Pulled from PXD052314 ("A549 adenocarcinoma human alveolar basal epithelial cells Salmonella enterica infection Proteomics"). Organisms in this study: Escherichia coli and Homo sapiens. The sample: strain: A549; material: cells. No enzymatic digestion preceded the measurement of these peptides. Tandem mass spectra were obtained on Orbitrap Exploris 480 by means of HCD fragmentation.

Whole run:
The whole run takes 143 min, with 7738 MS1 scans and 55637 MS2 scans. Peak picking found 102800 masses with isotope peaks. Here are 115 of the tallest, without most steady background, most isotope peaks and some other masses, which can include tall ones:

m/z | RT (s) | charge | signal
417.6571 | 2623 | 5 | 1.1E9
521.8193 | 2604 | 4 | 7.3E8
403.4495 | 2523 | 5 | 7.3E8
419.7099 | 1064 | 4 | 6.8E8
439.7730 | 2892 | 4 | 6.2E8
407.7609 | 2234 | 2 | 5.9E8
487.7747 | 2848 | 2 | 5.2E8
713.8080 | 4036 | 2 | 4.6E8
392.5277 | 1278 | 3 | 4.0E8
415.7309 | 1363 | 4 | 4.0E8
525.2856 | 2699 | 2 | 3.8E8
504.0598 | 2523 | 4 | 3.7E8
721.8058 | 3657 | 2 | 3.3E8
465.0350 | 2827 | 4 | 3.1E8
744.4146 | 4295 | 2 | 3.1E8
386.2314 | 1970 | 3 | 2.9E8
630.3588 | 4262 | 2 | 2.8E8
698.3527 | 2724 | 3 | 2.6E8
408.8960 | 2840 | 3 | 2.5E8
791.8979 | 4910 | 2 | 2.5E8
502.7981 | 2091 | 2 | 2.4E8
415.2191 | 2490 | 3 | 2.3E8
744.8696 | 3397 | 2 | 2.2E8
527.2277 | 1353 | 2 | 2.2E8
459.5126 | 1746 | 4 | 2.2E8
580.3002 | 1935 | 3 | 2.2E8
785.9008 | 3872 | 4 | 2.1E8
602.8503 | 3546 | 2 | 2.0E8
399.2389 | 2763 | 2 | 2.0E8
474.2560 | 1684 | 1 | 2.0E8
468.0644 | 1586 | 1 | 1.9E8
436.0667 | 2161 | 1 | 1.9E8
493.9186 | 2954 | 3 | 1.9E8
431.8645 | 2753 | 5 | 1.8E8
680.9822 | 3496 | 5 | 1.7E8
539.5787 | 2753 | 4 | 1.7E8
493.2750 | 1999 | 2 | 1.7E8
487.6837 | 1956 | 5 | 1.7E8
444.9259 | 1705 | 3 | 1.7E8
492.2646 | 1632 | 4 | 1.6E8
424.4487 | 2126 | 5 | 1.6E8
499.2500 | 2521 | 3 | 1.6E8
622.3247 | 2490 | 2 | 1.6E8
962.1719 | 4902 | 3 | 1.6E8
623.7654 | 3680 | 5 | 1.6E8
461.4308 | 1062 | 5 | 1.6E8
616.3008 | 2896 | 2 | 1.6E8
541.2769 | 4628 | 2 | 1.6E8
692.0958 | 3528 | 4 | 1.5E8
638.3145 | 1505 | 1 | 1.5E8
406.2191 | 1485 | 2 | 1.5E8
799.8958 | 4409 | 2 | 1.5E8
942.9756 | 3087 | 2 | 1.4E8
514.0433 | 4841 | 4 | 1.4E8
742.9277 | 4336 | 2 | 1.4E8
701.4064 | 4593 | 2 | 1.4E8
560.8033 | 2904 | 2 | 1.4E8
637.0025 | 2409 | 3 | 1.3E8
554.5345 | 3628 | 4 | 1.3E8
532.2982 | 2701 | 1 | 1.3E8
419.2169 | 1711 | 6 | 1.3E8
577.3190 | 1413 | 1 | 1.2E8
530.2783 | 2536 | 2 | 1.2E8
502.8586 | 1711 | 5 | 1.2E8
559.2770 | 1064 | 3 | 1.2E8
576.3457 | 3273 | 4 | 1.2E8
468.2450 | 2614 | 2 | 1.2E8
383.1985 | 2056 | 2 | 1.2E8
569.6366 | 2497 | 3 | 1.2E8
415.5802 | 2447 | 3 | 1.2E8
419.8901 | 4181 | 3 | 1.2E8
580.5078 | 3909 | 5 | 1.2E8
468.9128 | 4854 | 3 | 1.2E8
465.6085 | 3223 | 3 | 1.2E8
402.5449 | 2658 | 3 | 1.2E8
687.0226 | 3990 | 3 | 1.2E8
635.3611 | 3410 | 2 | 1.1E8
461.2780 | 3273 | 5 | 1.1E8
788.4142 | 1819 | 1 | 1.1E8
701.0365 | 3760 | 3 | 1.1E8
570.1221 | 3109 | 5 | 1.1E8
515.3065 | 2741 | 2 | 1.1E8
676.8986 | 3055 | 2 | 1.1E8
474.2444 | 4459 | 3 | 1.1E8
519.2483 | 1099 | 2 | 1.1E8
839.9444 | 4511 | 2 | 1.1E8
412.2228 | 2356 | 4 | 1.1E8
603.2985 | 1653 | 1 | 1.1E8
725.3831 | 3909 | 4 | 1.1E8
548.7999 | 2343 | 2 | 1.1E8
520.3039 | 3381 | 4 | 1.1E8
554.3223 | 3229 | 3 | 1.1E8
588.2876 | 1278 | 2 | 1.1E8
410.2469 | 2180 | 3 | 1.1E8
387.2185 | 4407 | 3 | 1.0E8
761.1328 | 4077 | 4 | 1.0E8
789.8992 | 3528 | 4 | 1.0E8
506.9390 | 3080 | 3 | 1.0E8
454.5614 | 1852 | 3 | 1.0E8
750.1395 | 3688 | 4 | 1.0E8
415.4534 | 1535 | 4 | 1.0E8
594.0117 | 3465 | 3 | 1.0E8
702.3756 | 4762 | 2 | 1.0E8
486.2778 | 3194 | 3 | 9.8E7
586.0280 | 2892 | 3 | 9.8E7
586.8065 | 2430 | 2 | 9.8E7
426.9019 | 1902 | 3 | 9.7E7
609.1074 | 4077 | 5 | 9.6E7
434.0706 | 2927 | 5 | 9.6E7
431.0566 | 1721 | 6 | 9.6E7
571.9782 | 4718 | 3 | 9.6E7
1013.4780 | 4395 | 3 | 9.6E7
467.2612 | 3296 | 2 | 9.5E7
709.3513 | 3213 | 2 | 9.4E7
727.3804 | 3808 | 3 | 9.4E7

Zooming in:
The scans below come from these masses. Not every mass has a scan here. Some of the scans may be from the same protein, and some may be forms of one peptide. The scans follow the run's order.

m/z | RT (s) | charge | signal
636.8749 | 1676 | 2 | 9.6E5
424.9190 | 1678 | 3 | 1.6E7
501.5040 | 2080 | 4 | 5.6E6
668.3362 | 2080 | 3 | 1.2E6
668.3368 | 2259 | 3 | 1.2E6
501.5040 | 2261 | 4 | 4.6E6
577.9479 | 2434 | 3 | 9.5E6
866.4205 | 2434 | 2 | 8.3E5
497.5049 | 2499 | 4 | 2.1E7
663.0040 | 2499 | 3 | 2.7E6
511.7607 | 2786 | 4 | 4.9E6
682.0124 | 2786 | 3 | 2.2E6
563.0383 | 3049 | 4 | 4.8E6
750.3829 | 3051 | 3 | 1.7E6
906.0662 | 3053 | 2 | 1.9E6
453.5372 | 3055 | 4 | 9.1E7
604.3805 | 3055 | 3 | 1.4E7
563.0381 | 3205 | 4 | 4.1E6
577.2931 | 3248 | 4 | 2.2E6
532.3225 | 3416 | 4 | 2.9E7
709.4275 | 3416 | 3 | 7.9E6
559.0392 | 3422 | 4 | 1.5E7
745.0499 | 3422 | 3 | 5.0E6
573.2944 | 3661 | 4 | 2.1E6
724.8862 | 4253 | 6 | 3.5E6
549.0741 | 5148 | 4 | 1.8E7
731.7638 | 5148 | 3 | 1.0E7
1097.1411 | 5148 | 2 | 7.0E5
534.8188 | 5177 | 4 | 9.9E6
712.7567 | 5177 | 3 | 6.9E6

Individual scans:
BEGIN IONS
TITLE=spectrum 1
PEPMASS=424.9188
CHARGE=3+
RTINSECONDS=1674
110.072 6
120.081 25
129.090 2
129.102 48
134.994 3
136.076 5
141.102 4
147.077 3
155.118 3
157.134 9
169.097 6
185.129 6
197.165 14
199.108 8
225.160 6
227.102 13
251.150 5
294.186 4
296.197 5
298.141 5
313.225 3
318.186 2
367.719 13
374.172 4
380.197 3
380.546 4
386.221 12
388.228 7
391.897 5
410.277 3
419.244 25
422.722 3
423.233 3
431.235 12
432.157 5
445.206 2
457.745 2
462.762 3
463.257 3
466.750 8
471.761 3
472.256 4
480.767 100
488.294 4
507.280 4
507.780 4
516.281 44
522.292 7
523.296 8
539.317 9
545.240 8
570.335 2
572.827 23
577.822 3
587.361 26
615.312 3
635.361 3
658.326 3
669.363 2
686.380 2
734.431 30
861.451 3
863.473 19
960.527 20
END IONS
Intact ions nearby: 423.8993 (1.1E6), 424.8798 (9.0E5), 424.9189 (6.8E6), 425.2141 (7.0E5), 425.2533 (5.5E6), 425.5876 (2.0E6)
Call: KLAPEFAKRNV, 99%
Ions assigned: 120.081 [imm F]; 141.102 [internal-AP-CO]; 157.134 [internal-LA-CO]; 169.097 [internal-AP]; 185.129 [internal-LA]; 199.108 [internal-PE-CO]; 225.160 [b2-NH3]; 227.102 [internal-PE]; 294.186 [y5++]; 296.197 [b3-NH3]; 298.141 [internal-APE]; 313.225 [b3]; 367.719 [y6++]; 374.172 [internal-PEF]; 388.228 [y3]; 410.277 [b4]; 419.244 [p-NH3+++]; 423.233 [y7-H2O++]; 445.206 [internal-APEF]; 471.761 [y8-H2O++]; 472.256 [y8-NH3++]; 480.767 [y8++]; 507.280 [y9-H2O++]; 507.780 [y9-H2O++ isotope]; 516.281 [y9++]; 522.292 [b5-NH3]; 539.317 [b5]; 570.335 [y5-NH3]; 572.827 [y10++]; 587.361 [y5]; 669.363 [b6-NH3]; 686.380 [b6]; 734.431 [y6]; 863.473 [y7]; 960.527 [y8]

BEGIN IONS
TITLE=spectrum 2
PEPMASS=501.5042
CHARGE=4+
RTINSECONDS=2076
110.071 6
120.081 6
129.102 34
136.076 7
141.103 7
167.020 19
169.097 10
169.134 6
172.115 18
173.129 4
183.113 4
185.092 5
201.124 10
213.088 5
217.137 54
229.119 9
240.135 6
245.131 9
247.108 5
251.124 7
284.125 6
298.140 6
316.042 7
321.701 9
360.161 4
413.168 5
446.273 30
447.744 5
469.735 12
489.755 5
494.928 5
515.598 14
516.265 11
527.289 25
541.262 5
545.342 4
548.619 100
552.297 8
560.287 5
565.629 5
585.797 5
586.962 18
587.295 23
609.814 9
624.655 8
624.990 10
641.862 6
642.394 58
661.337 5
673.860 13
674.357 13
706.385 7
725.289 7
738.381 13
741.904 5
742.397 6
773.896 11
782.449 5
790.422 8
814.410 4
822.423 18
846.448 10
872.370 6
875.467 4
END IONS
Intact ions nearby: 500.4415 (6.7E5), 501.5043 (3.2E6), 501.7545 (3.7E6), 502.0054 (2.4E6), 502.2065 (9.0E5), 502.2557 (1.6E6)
Call: MLDPAEKDEKGM[Oxidation]PVTARV, 99%
Ions assigned: 141.103 [internal-PA-CO]; 169.097 [internal-PA]; 173.129 [internal-VT-CO]; 183.113 [internal-VT-H2O]; 185.092 [internal-DP-CO]; 201.124 [internal-VT]; 213.088 [internal-DP]; 217.137 [a2]; 229.119 [internal-LD]; 245.131 [b2]; 284.125 [internal-DPA]; 298.140 [internal-PAE]; 321.701 [y6++]; 360.161 [b3]; 413.168 [internal-DPAE]; 446.273 [y4]; 516.265 [y14+++]; 541.262 [internal-PAEKD]; 545.342 [y5]; 548.619 [y15+++]; 552.297 [y10++]; 586.962 [y16+++]; 587.295 [y16+++ isotope]; 609.814 [y11++]; 624.655 [y17+++]; 624.990 [y17+++ isotope]; 641.862 [y12-CH4SO++]; 642.394 [y6]; 673.860 [y12++]; 674.357 [y12++ isotope]; 706.385 [y13-CH4SO++]; 738.381 [y13++]; 741.904 [y14-CH4SO++]; 773.896 [y14++]; 782.449 [y8-CH4SO]; 790.422 [y15-CH4SO++]; 822.423 [y15++]; 846.448 [y8]

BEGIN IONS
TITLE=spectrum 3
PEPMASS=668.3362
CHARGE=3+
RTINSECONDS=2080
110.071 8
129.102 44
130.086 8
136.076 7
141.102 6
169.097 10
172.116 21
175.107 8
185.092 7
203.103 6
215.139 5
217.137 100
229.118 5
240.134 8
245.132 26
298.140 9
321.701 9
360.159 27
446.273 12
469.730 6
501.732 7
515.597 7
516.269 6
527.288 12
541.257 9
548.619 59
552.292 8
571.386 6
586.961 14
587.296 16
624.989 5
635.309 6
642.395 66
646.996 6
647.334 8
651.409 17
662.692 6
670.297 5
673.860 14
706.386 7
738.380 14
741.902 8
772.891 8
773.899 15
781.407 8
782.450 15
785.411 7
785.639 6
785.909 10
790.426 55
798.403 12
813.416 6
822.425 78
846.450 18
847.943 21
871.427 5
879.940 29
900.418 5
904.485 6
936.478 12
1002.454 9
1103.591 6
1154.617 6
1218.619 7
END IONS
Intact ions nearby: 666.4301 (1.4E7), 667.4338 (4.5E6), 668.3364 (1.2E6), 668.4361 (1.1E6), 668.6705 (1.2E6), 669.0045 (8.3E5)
Same neutral mass as scan 2, in a different charge state and at about the same time. Shared peaks include scan 2's y6++, y8, y12++, y13++, y14++, y15++, y15+++ and y16+++.
Call: MLDPAEKDEKGM[Oxidation]PVTARV, 99%
Ions assigned: 141.102 [internal-PA-CO]; 169.097 [internal-PA]; 217.137 [a2]; 229.118 [internal-LD]; 245.132 [b2]; 298.140 [internal-PAE]; 321.701 [y6++]; 360.159 [b3]; 446.273 [y4]; 548.619 [y15+++]; 586.961 [y16+++]; 587.296 [y16+++ isotope]; 642.395 [y6]; 673.860 [y12++]; 706.386 [y13-CH4SO++]; 738.380 [y13++]; 741.902 [y14-CH4SO++]; 773.899 [y14++]; 782.450 [y8-CH4SO]; 790.426 [y15-CH4SO++]; 813.416 [y15-H2O++]; 822.425 [y15++]; 846.450 [y8]; 847.943 [y16-CH4SO++]; 871.427 [y16-NH3++]; 879.940 [y16++]; 900.418 [b8]; 904.485 [y17-CH4SO++]; 936.478 [y17++]; 1103.591 [y10]; 1154.617 [y11-CH4SO]; 1218.619 [y11]

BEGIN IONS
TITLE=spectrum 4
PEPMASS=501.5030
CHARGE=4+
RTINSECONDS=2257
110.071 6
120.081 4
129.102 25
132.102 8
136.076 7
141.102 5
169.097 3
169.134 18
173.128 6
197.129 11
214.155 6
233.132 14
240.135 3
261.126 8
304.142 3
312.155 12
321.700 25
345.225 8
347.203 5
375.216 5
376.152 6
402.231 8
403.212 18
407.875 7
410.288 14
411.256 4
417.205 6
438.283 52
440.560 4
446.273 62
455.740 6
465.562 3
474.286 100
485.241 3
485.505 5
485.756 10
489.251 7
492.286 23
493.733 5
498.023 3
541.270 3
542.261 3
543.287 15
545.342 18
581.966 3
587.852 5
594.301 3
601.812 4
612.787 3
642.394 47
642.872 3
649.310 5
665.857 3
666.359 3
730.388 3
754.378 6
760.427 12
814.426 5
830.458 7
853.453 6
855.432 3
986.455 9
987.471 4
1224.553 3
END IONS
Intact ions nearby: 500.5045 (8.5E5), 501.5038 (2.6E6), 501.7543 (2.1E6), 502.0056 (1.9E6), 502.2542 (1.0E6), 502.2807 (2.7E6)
The same neutral mass as scan 3, in a different charge state, but 3 min later. A modification may sit on another residue here, which would move the fragments between the two sites. The peaks in common include that scan's y4, y6 and y6++.
Call: M[Oxidation]LDPAEKDEKGMPVTARV, 99%
Ions assigned: 197.129 [b2-CH4SO]; 233.132 [a2]; 261.126 [b2]; 312.155 [b3-CH4SO]; 321.700 [y6++]; 345.225 [y3]; 376.152 [b3]; 446.273 [y4]; 485.505 [p-CH4SO++++]; 485.756 [p-CH4SO++++ isotope]; 543.287 [y15+++]; 545.342 [y5]; 601.812 [y11++]; 642.394 [y6]; 665.857 [y12++]; 666.359 [y12++ isotope]; 730.388 [y13++]; 814.426 [y15++]; 830.458 [y8]

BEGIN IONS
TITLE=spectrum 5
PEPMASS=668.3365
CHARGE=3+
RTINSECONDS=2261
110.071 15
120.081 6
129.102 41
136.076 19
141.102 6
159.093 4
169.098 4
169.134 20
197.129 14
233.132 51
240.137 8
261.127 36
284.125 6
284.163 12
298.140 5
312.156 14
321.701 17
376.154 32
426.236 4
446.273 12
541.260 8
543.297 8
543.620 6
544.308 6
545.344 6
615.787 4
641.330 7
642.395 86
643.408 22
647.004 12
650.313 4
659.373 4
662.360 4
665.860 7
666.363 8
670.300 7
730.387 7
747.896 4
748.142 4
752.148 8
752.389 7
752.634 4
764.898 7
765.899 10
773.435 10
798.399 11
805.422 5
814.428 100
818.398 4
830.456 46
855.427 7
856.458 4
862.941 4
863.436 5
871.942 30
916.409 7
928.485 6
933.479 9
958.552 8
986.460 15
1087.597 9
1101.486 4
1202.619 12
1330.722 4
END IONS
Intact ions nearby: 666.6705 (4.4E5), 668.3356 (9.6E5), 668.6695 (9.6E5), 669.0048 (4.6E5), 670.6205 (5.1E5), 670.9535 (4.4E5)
Same neutral mass as scan 2, at another charge, but 3 min later. A modification may sit on another residue here, which would move the fragments between the two sites. The peaks in common include scan 2's y4, y5, y6 and y6++.
Call: M[Oxidation]LDPAEKDEKGMPVTARV, 99%
Ions assigned: 141.102 [internal-PA-CO]; 169.098 [internal-PA]; 197.129 [b2-CH4SO]; 233.132 [a2]; 261.127 [b2]; 284.125 [internal-DPA]; 298.140 [internal-PAE]; 312.156 [b3-CH4SO]; 321.701 [y6++]; 376.154 [b3]; 426.236 [internal-PAEK]; 446.273 [y4]; 541.260 [internal-PAEKD]; 545.344 [y5]; 615.787 [b11++]; 642.395 [y6]; 647.004 [p-CH4SO+++]; 665.860 [y12++]; 666.363 [y12++ isotope]; 730.387 [y13++]; 765.899 [y14++]; 773.435 [y7]; 805.422 [y15-H2O++]; 814.428 [y15++]; 830.456 [y8]; 862.941 [y16-H2O++]; 863.436 [y16-NH3++]; 871.942 [y16++]; 916.409 [b8]; 928.485 [y17++]; 958.552 [y9]; 1087.597 [y10]; 1202.619 [y11]; 1330.722 [y12]

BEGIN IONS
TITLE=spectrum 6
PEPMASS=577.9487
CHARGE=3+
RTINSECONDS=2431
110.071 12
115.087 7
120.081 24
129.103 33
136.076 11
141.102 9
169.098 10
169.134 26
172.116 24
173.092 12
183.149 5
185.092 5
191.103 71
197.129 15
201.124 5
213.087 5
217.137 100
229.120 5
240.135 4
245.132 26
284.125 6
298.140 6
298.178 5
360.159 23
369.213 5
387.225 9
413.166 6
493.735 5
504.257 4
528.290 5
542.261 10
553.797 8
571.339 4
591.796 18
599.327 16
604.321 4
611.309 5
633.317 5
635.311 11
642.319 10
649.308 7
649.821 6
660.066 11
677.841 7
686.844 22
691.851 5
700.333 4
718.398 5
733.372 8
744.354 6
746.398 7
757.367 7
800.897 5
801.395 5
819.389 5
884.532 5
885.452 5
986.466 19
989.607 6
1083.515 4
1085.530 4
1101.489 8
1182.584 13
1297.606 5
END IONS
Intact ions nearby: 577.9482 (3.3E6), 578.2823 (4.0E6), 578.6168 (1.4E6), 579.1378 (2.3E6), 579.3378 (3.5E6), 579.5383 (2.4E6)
Against scan 3, the neutral mass is about 271.16 Da lighter. The peaks in common include that scan's b2 and b3. Moved by the same mass, divided by the ion's charge: scan 3's y15++ to 686.844 (y13++ here), y16++ to 744.354 (y14++ here), y17++ to 800.897 (y15++ here).
Call: MLDPAEKDEKGMPVTA, 90%
Ions assigned: 173.092 [y2-H2O]; 191.103 [y2]; 217.137 [a2]; 245.132 [b2]; 284.125 [internal-DPA]; 298.140 [internal-PAE]; 298.178 [internal-PVT]; 360.159 [b3]; 369.213 [y4-H2O]; 387.225 [y4]; 413.166 [internal-DPAE]; 677.841 [y13-H2O++]; 686.844 [y13++]; 744.354 [y14++]; 800.897 [y15++]; 801.395 [y15++ isotope]

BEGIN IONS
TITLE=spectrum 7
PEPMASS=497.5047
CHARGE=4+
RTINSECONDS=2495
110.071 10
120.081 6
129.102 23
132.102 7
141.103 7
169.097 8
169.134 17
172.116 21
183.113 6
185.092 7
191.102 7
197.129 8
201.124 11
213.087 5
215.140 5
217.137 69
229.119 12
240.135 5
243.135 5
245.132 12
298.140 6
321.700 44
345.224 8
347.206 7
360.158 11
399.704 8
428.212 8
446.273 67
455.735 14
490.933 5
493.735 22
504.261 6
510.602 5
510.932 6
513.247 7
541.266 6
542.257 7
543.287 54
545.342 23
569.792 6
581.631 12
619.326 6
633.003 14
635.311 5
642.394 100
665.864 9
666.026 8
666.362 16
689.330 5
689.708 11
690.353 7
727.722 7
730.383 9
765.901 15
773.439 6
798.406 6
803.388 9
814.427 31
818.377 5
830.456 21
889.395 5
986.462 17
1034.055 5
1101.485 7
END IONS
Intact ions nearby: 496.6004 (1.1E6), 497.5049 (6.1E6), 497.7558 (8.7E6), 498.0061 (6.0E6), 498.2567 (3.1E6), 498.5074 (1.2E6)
Against scan 4, this peptide measures about 15.99 Da lighter. The peaks in common include that scan's y5, y6, y6++, y8, y12++, y13++, y15++ and y15+++. Moved by the same mass: that scan's b2 to 245.132, b3 to 360.158.
Call: MLDPAEKDEKGMPVTARV, 99%
Ions assigned: 141.103 [internal-PA-CO]; 169.097 [internal-PA]; 169.134 [internal-PV-CO]; 183.113 [internal-VT-H2O]; 185.092 [internal-DP-CO]; 197.129 [internal-PV]; 201.124 [internal-VT]; 213.087 [internal-DP]; 217.137 [a2]; 229.119 [internal-LD]; 245.132 [b2]; 298.140 [internal-PAE]; 321.700 [y6++]; 345.224 [y3]; 360.158 [b3]; 446.273 [y4]; 510.932 [y14+++]; 541.266 [internal-PAEKD]; 543.287 [y15+++]; 545.342 [y5]; 581.631 [y16+++]; 619.326 [y17+++]; 642.394 [y6]; 665.864 [y12++]; 730.383 [y13++]; 765.901 [y14++]; 773.439 [y7]; 814.427 [y15++]; 830.456 [y8]

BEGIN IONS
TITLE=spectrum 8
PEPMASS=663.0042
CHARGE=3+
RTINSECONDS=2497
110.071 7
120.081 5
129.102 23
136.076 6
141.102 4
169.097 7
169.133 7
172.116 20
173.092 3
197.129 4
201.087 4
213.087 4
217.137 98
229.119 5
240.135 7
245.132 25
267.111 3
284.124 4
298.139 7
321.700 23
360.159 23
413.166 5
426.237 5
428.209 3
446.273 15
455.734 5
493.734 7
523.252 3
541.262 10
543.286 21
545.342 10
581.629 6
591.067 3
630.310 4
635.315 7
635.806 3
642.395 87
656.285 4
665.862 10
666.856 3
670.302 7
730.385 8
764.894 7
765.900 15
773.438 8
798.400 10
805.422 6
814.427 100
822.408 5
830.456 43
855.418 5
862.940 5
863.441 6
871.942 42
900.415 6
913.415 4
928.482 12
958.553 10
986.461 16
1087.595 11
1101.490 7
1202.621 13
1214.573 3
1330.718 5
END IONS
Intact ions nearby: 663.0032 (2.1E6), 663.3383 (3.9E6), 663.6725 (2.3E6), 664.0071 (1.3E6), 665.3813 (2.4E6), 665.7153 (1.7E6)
Same neutral mass as scan 7, at another charge and at about the same time. Recurring here: that scan's y7, y8, y12++, y13++, y14++, y15++, y15+++ and y16+++.
Call: MLDPAEKDEKGMPVTARV, 99%
Ions assigned: 141.102 [internal-PA-CO]; 169.097 [internal-PA]; 169.133 [internal-PV-CO]; 173.092 [internal-TA]; 197.129 [internal-PV]; 201.087 [internal-AE]; 213.087 [internal-DP]; 217.137 [a2]; 229.119 [internal-LD]; 245.132 [b2]; 284.124 [internal-DPA]; 298.139 [internal-PAE]; 321.700 [y6++]; 360.159 [b3]; 413.166 [internal-DPAE]; 426.237 [internal-PAEK]; 446.273 [y4]; 541.262 [internal-PAEKD]; 543.286 [y15+++]; 545.342 [y5]; 581.629 [y16+++]; 642.395 [y6]; 665.862 [y12++]; 670.302 [internal-PAEKDE]; 730.385 [y13++]; 765.900 [y14++]; 773.438 [y7]; 805.422 [y15-H2O++]; 814.427 [y15++]; 830.456 [y8]; 862.940 [y16-H2O++]; 863.441 [y16-H2O++ isotope]; 871.942 [y16++]; 900.415 [b8]; 928.482 [y17++]; 958.553 [y9]; 1087.595 [y10]; 1202.621 [y11]; 1214.573 [b11]; 1330.718 [y12]

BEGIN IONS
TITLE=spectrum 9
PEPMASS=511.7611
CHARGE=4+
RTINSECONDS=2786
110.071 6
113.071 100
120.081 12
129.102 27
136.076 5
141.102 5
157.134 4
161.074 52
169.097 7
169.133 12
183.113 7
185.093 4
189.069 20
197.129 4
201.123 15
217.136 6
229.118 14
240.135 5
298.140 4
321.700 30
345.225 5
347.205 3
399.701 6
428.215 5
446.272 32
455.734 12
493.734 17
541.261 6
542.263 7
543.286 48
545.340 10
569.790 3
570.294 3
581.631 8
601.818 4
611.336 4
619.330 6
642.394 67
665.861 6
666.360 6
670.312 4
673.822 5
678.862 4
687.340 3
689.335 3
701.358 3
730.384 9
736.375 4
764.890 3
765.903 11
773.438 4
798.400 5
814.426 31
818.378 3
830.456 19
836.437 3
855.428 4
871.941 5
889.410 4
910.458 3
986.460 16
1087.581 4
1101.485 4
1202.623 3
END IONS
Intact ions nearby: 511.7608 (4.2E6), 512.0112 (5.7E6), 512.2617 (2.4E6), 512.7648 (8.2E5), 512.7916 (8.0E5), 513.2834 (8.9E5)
Compared with scan 8, the neutral mass is about 57.02 Da heavier. The peaks in common include that scan's y11, y12++, y13++, y14++, y15++, y15+++, y16++ and y16+++.
Call: GMLDPAEKDEKGMPVTARV, 99%
Ions assigned: 141.102 [internal-PA-CO]; 161.074 [a2]; 169.097 [internal-PA]; 169.133 [internal-PV-CO]; 183.113 [internal-VT-H2O]; 189.069 [b2]; 197.129 [internal-PV]; 201.123 [internal-VT]; 229.118 [internal-LD]; 298.140 [internal-PAE]; 321.700 [y6++]; 345.225 [y3]; 446.272 [y4]; 541.261 [internal-PAEKD]; 543.286 [y15+++]; 545.340 [y5]; 581.631 [y16+++]; 601.818 [y11++]; 619.330 [y17+++]; 642.394 [y6]; 665.861 [y12++]; 666.360 [y12++ isotope]; 730.384 [y13++]; 765.903 [y14++]; 773.438 [y7]; 814.426 [y15++]; 830.456 [y8]; 871.941 [y16++]; 1087.581 [y10]; 1202.623 [y11]

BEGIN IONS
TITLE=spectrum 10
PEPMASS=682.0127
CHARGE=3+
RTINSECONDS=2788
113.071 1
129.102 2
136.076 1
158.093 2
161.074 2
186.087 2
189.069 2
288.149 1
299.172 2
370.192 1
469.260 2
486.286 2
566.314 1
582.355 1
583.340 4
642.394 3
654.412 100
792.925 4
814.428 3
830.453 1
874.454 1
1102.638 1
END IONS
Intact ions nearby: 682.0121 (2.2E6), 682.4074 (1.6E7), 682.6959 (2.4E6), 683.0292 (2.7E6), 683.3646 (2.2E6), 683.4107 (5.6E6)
The same neutral mass as scan 9, at another charge and at about the same time. The peaks in common include that scan's b2, y6, y8 and y15++.
Call: GMLDPAEKDEKGMPVTARV, 60%; or another sequence or form, 40%
Ions assigned: 161.074 [a2]; 189.069 [b2]; 642.394 [y6]; 814.428 [y15++]; 830.453 [y8]

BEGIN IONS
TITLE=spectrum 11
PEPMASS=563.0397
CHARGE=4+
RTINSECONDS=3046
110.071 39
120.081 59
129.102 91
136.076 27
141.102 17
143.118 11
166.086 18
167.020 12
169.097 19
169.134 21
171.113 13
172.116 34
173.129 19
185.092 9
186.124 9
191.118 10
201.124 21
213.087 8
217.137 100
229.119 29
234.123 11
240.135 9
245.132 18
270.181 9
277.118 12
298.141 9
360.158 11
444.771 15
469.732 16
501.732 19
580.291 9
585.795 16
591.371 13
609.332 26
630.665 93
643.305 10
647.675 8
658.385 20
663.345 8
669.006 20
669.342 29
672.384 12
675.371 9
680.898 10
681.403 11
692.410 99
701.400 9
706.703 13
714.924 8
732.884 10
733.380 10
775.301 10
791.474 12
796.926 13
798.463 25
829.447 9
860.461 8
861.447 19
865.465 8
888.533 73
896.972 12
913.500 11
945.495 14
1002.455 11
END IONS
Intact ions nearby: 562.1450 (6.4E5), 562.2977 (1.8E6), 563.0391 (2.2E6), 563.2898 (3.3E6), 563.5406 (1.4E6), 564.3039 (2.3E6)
Against scan 2, the neutral mass is about 246.14 Da heavier. Recurring here: that scan's b2 and b3. Shifted by that mass, divided by the ion's charge: scan 2's y4 to 692.410 (y6 here), y5 to 791.474 (y7 here), y6 to 888.533 (y8 here), y6++ to 444.771 (y8++ here), y10++ to 675.371 (y12++ here).
Call: MLDPAEKDEKGM[Oxidation]PVTARVVF, 99%
Ions assigned: 120.081 [imm F]; 141.102 [internal-PA-CO]; 166.086 [y1]; 169.097 [internal-PA]; 173.129 [internal-VT-CO]; 185.092 [internal-DP-CO]; 186.124 [internal-KG]; 201.124 [internal-VT]; 213.087 [internal-DP]; 217.137 [a2]; 229.119 [internal-LD]; 245.132 [b2]; 298.141 [internal-PAE]; 360.158 [b3]; 444.771 [y8++]; 591.371 [y5]; 630.665 [y17+++]; 669.006 [y18+++]; 669.342 [y18+++ isotope]; 675.371 [y12++]; 692.410 [y6]; 706.703 [y19+++]; 732.884 [y13++]; 733.380 [y13++ isotope]; 791.474 [y7]; 796.926 [y14++]; 829.447 [y15-CH4SO++]; 861.447 [y15++]; 888.533 [y8]; 896.972 [y16++]; 913.500 [y17-CH4SO++]; 945.495 [y17++]

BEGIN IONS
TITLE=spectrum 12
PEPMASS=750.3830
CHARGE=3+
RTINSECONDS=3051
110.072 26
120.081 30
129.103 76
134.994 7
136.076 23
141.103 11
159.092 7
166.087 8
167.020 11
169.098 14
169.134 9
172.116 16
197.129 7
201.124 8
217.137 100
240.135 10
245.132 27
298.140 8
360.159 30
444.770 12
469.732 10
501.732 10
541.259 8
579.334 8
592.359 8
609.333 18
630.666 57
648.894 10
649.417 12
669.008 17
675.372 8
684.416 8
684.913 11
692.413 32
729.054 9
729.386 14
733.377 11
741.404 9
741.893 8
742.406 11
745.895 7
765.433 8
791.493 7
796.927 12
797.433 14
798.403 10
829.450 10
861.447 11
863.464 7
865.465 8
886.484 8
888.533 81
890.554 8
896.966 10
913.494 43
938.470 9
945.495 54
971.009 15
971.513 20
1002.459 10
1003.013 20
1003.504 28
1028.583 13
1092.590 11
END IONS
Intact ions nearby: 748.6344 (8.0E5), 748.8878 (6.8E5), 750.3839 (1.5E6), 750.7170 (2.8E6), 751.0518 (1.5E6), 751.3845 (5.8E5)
The same neutral mass as scan 11, at another charge and at about the same time. Recurring here: scan 11's y8++, y12++, y14++, y15++, y16++, y17++, y17+++ and y18+++.
Call: MLDPAEKDEKGM[Oxidation]PVTARVVF, 99%
Ions assigned: 120.081 [imm F]; 166.087 [y1]; 217.137 [a2]; 245.132 [b2]; 298.140 [internal-PAE]; 360.159 [b3]; 444.770 [y8++]; 630.666 [y17+++]; 669.008 [y18+++]; 675.372 [y12++]; 692.413 [y6]; 729.054 [p-CH4SO+++]; 729.386 [p-CH4SO+++ isotope]; 796.927 [y14++]; 797.433 [y14++ isotope]; 829.450 [y15-CH4SO++]; 861.447 [y15++]; 888.533 [y8]; 896.966 [y16++]; 913.494 [y17-CH4SO++]; 945.495 [y17++]; 971.009 [y18-CH4SO++]; 971.513 [y18-CH4SO++ isotope]; 1003.013 [y18++]; 1092.590 [y10]

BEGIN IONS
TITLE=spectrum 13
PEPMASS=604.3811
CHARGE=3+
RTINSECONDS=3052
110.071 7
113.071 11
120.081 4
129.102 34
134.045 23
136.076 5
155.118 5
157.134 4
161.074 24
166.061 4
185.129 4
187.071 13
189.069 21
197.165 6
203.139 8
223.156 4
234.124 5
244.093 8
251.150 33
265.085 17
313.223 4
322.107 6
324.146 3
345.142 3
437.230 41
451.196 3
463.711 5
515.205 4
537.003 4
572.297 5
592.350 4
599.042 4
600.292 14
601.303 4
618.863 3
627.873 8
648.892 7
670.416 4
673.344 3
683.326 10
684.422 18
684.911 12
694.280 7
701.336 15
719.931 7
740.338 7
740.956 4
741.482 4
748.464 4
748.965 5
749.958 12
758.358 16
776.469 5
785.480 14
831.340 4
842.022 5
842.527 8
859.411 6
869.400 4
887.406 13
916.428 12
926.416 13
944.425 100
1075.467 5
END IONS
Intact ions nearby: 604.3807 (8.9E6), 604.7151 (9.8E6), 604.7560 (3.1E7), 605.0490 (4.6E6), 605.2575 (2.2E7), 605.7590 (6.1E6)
Relative to scan 1, this peptide measures about 538.39 Da heavier. The peaks in common include scan 1's b3. Shifted by that mass, divided by the ion's charge: that scan's y8++ to 749.958 (y13++ here), y9++ to 785.480 (y14++ here), y10++ to 842.022 (y15++ here).
Call: KLAPEFAKRNVKLIAL, 90%
Ions assigned: 120.081 [imm F]; 185.129 [y2-H2O]; 203.139 [y2]; 313.223 [b3]; 618.863 [b11-H2O++]; 627.873 [b11++]; 740.956 [y13-H2O++]; 748.464 [b13++]; 748.965 [b13++ isotope]; 749.958 [y13++]; 776.469 [y14-H2O++]; 785.480 [y14++]; 842.022 [y15++]; 842.527 [y15++ isotope]

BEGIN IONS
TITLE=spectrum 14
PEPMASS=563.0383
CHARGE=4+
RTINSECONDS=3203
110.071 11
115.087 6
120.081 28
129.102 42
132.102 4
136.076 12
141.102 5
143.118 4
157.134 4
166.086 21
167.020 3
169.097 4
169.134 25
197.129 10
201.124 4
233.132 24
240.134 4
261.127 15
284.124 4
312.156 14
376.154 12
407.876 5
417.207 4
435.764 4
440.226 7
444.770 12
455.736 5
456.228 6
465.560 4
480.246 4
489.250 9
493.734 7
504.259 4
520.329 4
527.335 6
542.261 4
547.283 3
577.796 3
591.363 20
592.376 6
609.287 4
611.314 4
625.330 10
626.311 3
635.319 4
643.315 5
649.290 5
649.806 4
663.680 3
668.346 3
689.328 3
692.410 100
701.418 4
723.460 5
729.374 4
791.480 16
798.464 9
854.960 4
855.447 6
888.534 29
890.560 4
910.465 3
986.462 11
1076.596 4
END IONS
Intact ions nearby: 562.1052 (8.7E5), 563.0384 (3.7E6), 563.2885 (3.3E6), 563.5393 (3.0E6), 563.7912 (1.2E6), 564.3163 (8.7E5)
The same neutral mass as scan 12, at another charge, but 3 min later. A modification may sit on another residue here, which would move the fragments between the two sites. Shared peaks include that scan's y1, y6, y8 and y8++.
Call: M[Oxidation]LDPAEKDEKGMPVTARVVF, 90%
Ions assigned: 120.081 [imm F]; 141.102 [internal-PA-CO]; 166.086 [y1]; 169.097 [internal-PA]; 197.129 [b2-CH4SO]; 201.124 [internal-VT]; 233.132 [a2]; 261.127 [b2]; 284.124 [internal-DPA]; 312.156 [b3-CH4SO]; 376.154 [b3]; 435.764 [y8-H2O++]; 444.770 [y8++]; 480.246 [b5-CH4SO]; 520.329 [y4]; 591.363 [y5]; 609.287 [b6-CH4SO]; 625.330 [y17+++]; 663.680 [y18+++]; 692.410 [y6]; 791.480 [y7]; 888.534 [y8]; 1076.596 [y10]

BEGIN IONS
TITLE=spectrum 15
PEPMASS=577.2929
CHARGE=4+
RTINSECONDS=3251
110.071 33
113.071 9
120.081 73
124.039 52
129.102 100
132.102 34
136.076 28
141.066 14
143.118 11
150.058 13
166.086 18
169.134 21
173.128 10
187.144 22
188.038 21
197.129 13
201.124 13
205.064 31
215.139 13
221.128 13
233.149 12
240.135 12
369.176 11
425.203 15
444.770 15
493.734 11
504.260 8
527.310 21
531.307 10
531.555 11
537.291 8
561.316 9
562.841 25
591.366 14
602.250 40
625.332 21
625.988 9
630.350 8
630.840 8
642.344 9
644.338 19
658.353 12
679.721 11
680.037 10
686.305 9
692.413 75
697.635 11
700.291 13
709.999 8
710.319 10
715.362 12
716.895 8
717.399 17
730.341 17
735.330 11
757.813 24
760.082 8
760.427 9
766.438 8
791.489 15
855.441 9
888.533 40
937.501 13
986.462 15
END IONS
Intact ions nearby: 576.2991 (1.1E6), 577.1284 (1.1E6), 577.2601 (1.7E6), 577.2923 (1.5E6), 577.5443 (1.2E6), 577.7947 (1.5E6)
Against scan 11, the neutral mass is about 57.01 Da heavier. The peaks in common include scan 11's y1, y5, y6, y7, y8 and y8++.
Call: GM[Oxidation]LDPAEKDEKGMPVTARVVF, 90%
Ions assigned: 120.081 [imm F]; 141.066 [b2-CH4SO]; 166.086 [y1]; 205.064 [b2]; 369.176 [b4-CH4SO]; 444.770 [y8++]; 591.366 [y5]; 625.332 [y17+++]; 658.353 [y12-H2O++]; 692.413 [y6]; 791.489 [y7]; 888.533 [y8]; 937.501 [y17++]

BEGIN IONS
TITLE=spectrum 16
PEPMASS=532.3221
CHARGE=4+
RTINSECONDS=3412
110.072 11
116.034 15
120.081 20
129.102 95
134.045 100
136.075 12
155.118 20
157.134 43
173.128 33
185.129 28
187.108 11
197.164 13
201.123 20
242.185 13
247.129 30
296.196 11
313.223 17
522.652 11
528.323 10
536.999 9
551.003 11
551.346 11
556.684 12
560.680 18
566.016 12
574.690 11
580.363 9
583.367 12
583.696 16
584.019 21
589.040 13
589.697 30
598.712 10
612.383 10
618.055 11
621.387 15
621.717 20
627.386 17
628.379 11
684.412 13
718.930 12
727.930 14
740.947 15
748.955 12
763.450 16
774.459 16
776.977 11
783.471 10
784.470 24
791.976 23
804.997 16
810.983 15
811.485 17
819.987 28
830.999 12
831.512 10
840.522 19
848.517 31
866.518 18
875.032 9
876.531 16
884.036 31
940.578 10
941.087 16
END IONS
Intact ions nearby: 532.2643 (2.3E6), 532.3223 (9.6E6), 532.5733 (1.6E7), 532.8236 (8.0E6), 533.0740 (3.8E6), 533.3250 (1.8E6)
Call: KLAPEFAKRNVKLIALSID, 90%
Ions assigned: 116.034 [y1-H2O]; 120.081 [imm F]; 134.045 [y1]; 242.185 [b2]; 247.129 [y2]; 296.196 [b3-NH3]; 313.223 [b3]; 536.999 [b14+++]; 560.680 [b15+++]; 612.383 [y11-H2O++]; 621.387 [y11++]; 627.386 [b17+++]; 804.997 [b14++]; 831.512 [b15-H2O++]; 840.522 [b15++]; 940.578 [b17++]; 941.087 [b17++ isotope]

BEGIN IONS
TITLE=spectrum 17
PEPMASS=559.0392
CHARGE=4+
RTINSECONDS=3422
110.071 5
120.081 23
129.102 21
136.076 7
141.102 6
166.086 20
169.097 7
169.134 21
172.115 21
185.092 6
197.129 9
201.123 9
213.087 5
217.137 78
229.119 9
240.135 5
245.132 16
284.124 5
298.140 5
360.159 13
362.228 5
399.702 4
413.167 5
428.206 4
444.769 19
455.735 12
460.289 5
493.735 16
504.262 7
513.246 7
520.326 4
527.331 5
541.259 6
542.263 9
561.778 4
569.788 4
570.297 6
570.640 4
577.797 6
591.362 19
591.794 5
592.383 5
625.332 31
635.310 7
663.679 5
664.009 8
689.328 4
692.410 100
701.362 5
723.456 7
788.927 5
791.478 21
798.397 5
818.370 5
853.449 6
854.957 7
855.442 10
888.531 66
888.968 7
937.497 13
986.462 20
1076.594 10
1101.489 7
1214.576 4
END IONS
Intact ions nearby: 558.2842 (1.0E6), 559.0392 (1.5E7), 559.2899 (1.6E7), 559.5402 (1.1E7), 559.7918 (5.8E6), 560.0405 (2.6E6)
Compared with scan 14, this peptide measures about 16.00 Da lighter. The peaks in common include scan 14's y5, y6, y7, y8, y8++, y10, y17+++ and y18+++. Shifted by that mass: scan 14's b2 to 245.132, b3 to 360.159.
Call: MLDPAEKDEKGMPVTARVVF, 99%
Ions assigned: 120.081 [imm F]; 141.102 [internal-PA-CO]; 166.086 [y1]; 169.097 [internal-PA]; 169.134 [internal-PV-CO]; 185.092 [internal-DP-CO]; 197.129 [internal-PV]; 201.123 [internal-VT]; 213.087 [internal-DP]; 217.137 [a2]; 229.119 [internal-LD]; 245.132 [b2]; 284.124 [internal-DPA]; 298.140 [internal-PAE]; 360.159 [b3]; 413.167 [internal-DPAE]; 444.769 [y8++]; 520.326 [y4]; 541.259 [internal-PAEKD]; 591.362 [y5]; 625.332 [y17+++]; 663.679 [y18+++]; 664.009 [y18+++ isotope]; 692.410 [y6]; 788.927 [y14++]; 791.478 [y7]; 853.449 [y15++]; 888.531 [y8]; 888.968 [y16++]; 937.497 [y17++]; 1076.594 [y10]; 1214.576 [b11]

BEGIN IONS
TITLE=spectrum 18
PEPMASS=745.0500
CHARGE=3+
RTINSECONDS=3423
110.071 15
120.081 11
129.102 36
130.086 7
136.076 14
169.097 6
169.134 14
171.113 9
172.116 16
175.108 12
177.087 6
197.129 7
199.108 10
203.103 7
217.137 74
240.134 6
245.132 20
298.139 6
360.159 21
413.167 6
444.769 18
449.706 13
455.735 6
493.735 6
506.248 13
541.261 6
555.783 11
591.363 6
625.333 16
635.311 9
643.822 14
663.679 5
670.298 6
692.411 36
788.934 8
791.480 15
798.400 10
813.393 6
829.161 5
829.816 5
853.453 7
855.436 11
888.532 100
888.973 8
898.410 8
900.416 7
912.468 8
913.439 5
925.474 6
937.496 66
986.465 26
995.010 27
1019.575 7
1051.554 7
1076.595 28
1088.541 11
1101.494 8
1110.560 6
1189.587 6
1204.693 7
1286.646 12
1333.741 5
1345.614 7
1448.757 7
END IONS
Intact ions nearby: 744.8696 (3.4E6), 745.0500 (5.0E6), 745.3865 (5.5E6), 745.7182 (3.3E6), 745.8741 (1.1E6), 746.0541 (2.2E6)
The same neutral mass as scan 17, at another charge and at about the same time. Shared peaks include scan 17's y8++, y10, y14++, y15++, y16++, y17++, y17+++ and y18+++.
Call: MLDPAEKDEKGMPVTARVVF, 99%
Ions assigned: 120.081 [imm F]; 169.097 [internal-PA]; 169.134 [internal-PV-CO]; 197.129 [internal-PV]; 217.137 [a2]; 245.132 [b2]; 298.139 [internal-PAE]; 360.159 [b3]; 413.167 [internal-DPAE]; 444.769 [y8++]; 541.261 [internal-PAEKD]; 591.363 [y5]; 625.333 [y17+++]; 663.679 [y18+++]; 692.411 [y6]; 788.934 [y14++]; 791.480 [y7]; 853.453 [y15++]; 888.532 [y8]; 888.973 [y16++]; 900.416 [b8]; 937.496 [y17++]; 995.010 [y18++]; 1019.575 [y9]; 1051.554 [y19++]; 1076.595 [y10]; 1204.693 [y11]; 1333.741 [y12]; 1345.614 [b12]; 1448.757 [y13]
Likely co-fragmented peptide: TTPTYGDLNHLVSA, 2+, precursor 744.87. Ions: 177.087 [y2]; 203.103 [b2]; 925.474 [y9]; 1088.541 [y10]; 1189.587 [y11]; 1286.646 [y12]

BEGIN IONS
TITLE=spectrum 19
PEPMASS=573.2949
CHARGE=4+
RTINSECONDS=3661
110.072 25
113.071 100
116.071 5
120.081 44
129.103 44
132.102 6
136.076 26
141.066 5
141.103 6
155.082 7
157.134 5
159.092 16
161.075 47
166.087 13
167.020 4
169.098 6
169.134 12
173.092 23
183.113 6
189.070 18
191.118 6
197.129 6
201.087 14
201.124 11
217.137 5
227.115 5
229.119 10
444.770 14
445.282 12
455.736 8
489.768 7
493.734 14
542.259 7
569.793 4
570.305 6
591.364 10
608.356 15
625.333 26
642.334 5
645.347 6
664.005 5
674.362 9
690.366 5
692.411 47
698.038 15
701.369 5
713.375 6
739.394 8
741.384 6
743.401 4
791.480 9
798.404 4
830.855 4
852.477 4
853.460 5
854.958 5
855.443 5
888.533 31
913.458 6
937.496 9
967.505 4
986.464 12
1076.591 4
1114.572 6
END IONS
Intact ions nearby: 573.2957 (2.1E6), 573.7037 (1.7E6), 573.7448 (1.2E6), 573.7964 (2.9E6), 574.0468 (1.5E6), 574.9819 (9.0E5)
Compared with scan 15, the neutral mass is about 15.99 Da lighter. The peaks in common include scan 15's y1, y5, y6, y7, y8, y8++, y17++ and y17+++. Moved by the same mass: that scan's b2 to 189.070.
Call: GMLDPAEKDEKGMPVTARVVF, 90%
Ions assigned: 120.081 [imm F]; 161.075 [a2]; 166.087 [y1]; 189.070 [b2]; 444.770 [y8++]; 591.364 [y5]; 625.333 [y17+++]; 692.411 [y6]; 701.369 [y19+++]; 791.480 [y7]; 853.460 [y15++]; 888.533 [y8]; 937.496 [y17++]; 1076.591 [y10]

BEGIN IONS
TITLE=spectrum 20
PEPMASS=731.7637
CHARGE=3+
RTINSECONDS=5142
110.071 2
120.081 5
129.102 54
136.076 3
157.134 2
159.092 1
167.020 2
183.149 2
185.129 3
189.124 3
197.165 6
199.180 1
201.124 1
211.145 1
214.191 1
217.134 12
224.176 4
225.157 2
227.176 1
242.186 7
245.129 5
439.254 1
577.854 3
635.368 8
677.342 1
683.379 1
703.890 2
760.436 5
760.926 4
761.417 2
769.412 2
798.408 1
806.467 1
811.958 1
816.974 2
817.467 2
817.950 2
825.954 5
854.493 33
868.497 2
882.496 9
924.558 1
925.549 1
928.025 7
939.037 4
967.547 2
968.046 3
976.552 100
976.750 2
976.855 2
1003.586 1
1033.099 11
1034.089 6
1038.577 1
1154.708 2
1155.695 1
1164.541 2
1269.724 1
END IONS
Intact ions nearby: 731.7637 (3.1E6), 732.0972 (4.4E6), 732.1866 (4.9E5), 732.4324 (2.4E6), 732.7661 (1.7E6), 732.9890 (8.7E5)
Call: KLPFPIIDDRNRELAILLG, 90%
Ions assigned: 120.081 [imm F]; 157.134 [internal-LA-CO]; 183.149 [internal-LP-CO]; 185.129 [internal-LA]; 189.124 [y2]; 199.180 [internal-II-CO]; 211.145 [internal-LP]; 214.191 [a2]; 217.134 [internal-PF-CO]; 224.176 [b2-H2O]; 225.157 [b2-NH3]; 227.176 [internal-II]; 242.186 [b2]; 245.129 [internal-PF]; 439.254 [internal-PIID]; 577.854 [y10++]; 635.368 [y11++]; 683.379 [internal-PFPIID]; 924.558 [b8]; 928.025 [y16++]; 967.547 [y17-H2O++]; 968.046 [y17-NH3++]; 976.552 [y17++]; 1033.099 [y18++]; 1154.708 [y10]; 1269.724 [y11]

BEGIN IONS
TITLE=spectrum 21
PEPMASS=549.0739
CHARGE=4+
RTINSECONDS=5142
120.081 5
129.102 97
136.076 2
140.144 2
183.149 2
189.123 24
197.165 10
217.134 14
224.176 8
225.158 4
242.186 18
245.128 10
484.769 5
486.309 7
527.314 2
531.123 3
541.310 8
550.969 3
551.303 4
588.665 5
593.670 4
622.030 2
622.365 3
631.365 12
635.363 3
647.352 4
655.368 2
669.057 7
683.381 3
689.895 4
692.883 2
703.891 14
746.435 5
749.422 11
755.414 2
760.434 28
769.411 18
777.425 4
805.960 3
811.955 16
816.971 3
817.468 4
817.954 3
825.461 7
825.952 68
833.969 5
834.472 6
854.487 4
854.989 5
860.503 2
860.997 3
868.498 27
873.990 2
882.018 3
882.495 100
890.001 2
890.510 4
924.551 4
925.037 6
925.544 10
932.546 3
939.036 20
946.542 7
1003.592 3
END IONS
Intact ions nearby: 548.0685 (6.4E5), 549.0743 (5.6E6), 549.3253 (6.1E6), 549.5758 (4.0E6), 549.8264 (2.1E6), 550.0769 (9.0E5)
Same neutral mass and time as scan 20, whose b2, b8, y2 and y11++ recur. So it is probably the same peptide, although on its own this scan gives no match.
Call: no confident match

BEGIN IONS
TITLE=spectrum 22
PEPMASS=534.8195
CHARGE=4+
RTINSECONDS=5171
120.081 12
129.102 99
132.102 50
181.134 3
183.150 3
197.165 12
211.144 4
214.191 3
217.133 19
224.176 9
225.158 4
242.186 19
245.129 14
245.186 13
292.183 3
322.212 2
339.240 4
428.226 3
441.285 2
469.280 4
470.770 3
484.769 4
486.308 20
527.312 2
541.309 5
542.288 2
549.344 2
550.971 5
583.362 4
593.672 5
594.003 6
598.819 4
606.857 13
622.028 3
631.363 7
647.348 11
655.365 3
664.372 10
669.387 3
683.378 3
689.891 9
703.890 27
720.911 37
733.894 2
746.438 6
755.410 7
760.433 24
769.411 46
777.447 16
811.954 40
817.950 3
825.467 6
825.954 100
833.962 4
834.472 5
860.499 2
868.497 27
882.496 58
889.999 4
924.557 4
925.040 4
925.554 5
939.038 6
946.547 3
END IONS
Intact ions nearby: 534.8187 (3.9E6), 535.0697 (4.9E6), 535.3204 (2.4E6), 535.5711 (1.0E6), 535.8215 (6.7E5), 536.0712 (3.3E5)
Against scan 20, the neutral mass is about 57.02 Da lighter. Recurring here: scan 20's b2 and b8. Moved by the same mass, divided by the ion's charge: that scan's y2 to 132.102 (y1 here), y10++ to 549.344 (y9++ here), y11++ to 606.857 (y10++ here).
Call: KLPFPIIDDRNRELAILL, 99%
Ions assigned: 120.081 [imm F]; 132.102 [y1]; 214.191 [a2]; 224.176 [b2-H2O]; 225.158 [b2-NH3]; 242.186 [b2]; 245.186 [y2]; 292.183 [b5++]; 322.212 [b3-NH3]; 339.240 [b3]; 469.280 [b4-NH3]; 486.308 [b4]; 549.344 [y9++]; 583.362 [b5]; 593.672 [b15+++]; 594.003 [b15+++ isotope]; 606.857 [y10++]; 631.363 [b16+++]; 655.365 [b11++]; 664.372 [y11++]; 683.378 [internal-PFPIID]; 720.911 [y12++]; 777.447 [y13++]; 889.999 [b15++]; 924.557 [b8]; 939.038 [y16-H2O++]; 946.547 [b16++]

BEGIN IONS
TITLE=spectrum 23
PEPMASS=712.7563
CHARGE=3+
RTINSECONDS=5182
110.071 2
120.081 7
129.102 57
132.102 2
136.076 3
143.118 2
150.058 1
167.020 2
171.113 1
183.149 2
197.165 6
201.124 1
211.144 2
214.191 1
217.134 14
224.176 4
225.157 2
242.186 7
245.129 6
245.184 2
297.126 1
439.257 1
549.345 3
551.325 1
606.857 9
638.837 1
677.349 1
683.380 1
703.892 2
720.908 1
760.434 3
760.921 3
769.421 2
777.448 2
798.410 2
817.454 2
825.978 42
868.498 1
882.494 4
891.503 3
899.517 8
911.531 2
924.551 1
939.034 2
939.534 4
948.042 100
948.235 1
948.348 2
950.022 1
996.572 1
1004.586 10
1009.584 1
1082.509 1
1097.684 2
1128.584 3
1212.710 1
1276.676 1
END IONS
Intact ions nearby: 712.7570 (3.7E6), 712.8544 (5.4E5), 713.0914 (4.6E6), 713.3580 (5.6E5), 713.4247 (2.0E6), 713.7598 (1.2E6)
The same neutral mass as scan 22, at another charge and at about the same time. Shared peaks include scan 22's b2, b8, y1, y2, y9++, y10++, y12++ and y13++.
Call: KLPFPIIDDRNRELAILL, 99%
Ions assigned: 120.081 [imm F]; 132.102 [y1]; 183.149 [internal-LP-CO]; 211.144 [internal-LP]; 214.191 [a2]; 217.134 [internal-PF-CO]; 224.176 [b2-H2O]; 225.157 [b2-NH3]; 242.186 [b2]; 245.129 [internal-PF]; 245.184 [y2]; 439.257 [internal-PIID]; 549.345 [y9++]; 606.857 [y10++]; 683.380 [internal-PFPIID]; 720.908 [y12++]; 777.448 [y13++]; 817.454 [y14-NH3++]; 825.978 [y14++]; 899.517 [y15++]; 924.551 [b8]; 939.034 [y16-H2O++]; 939.534 [y16-NH3++]; 948.042 [y16++]; 1004.586 [y17++]; 1097.684 [y9]; 1212.710 [y10]

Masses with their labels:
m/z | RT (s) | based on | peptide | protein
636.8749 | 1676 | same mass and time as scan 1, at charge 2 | KLAPEFAKRNV | PRDX6
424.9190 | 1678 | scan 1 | KLAPEFAKRNV | PRDX6
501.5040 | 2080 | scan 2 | MLDPAEKDEKGM[Oxidation]PVTARV | PRDX6
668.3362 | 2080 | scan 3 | MLDPAEKDEKGM[Oxidation]PVTARV | PRDX6
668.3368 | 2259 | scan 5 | M[Oxidation]LDPAEKDEKGMPVTARV | PRDX6
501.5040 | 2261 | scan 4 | M[Oxidation]LDPAEKDEKGMPVTARV | PRDX6
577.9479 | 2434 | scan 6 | MLDPAEKDEKGMPVTA | PRDX6
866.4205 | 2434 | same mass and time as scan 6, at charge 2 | MLDPAEKDEKGMPVTA | PRDX6
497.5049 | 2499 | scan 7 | MLDPAEKDEKGMPVTARV | PRDX6
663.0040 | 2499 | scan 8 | MLDPAEKDEKGMPVTARV | PRDX6
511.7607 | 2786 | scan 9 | GMLDPAEKDEKGMPVTARV | PRDX6
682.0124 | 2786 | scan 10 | GMLDPAEKDEKGMPVTARV (uncertain) | PRDX6, if the peptide is right
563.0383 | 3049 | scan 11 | MLDPAEKDEKGM[Oxidation]PVTARVVF | PRDX6
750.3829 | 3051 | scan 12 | MLDPAEKDEKGM[Oxidation]PVTARVVF | PRDX6
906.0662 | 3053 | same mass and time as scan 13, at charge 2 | KLAPEFAKRNVKLIAL | PRDX6
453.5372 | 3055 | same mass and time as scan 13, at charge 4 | KLAPEFAKRNVKLIAL | PRDX6
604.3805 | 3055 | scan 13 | KLAPEFAKRNVKLIAL | PRDX6
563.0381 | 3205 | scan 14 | M[Oxidation]LDPAEKDEKGMPVTARVVF | PRDX6
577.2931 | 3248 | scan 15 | GM[Oxidation]LDPAEKDEKGMPVTARVVF | PRDX6
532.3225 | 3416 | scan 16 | KLAPEFAKRNVKLIALSID | PRDX6
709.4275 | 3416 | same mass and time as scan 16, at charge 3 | KLAPEFAKRNVKLIALSID | PRDX6
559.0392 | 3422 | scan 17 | MLDPAEKDEKGMPVTARVVF | PRDX6
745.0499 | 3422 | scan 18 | MLDPAEKDEKGMPVTARVVF | PRDX6
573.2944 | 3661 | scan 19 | GMLDPAEKDEKGMPVTARVVF | PRDX6
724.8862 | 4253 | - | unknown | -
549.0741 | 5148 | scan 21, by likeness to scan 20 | KLPFPIIDDRNRELAILLG | PRDX6
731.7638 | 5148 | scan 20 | KLPFPIIDDRNRELAILLG | PRDX6
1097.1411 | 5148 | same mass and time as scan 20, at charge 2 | KLPFPIIDDRNRELAILLG | PRDX6
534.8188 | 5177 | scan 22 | KLPFPIIDDRNRELAILL | PRDX6
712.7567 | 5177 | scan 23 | KLPFPIIDDRNRELAILL | PRDX6

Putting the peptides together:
- Scans 1, 2, 3, 4, 5, 6, 7, 8, 9, 11, 12, 13, 14, 15, 16, 17, 18, 19, 20, 22 and 23: 10 peptides of Peroxiredoxin-6 (PRDX6, P30041). These scans cover residues 56-74 and 97-135 of its 224 residues. Scan 10 may belong here too.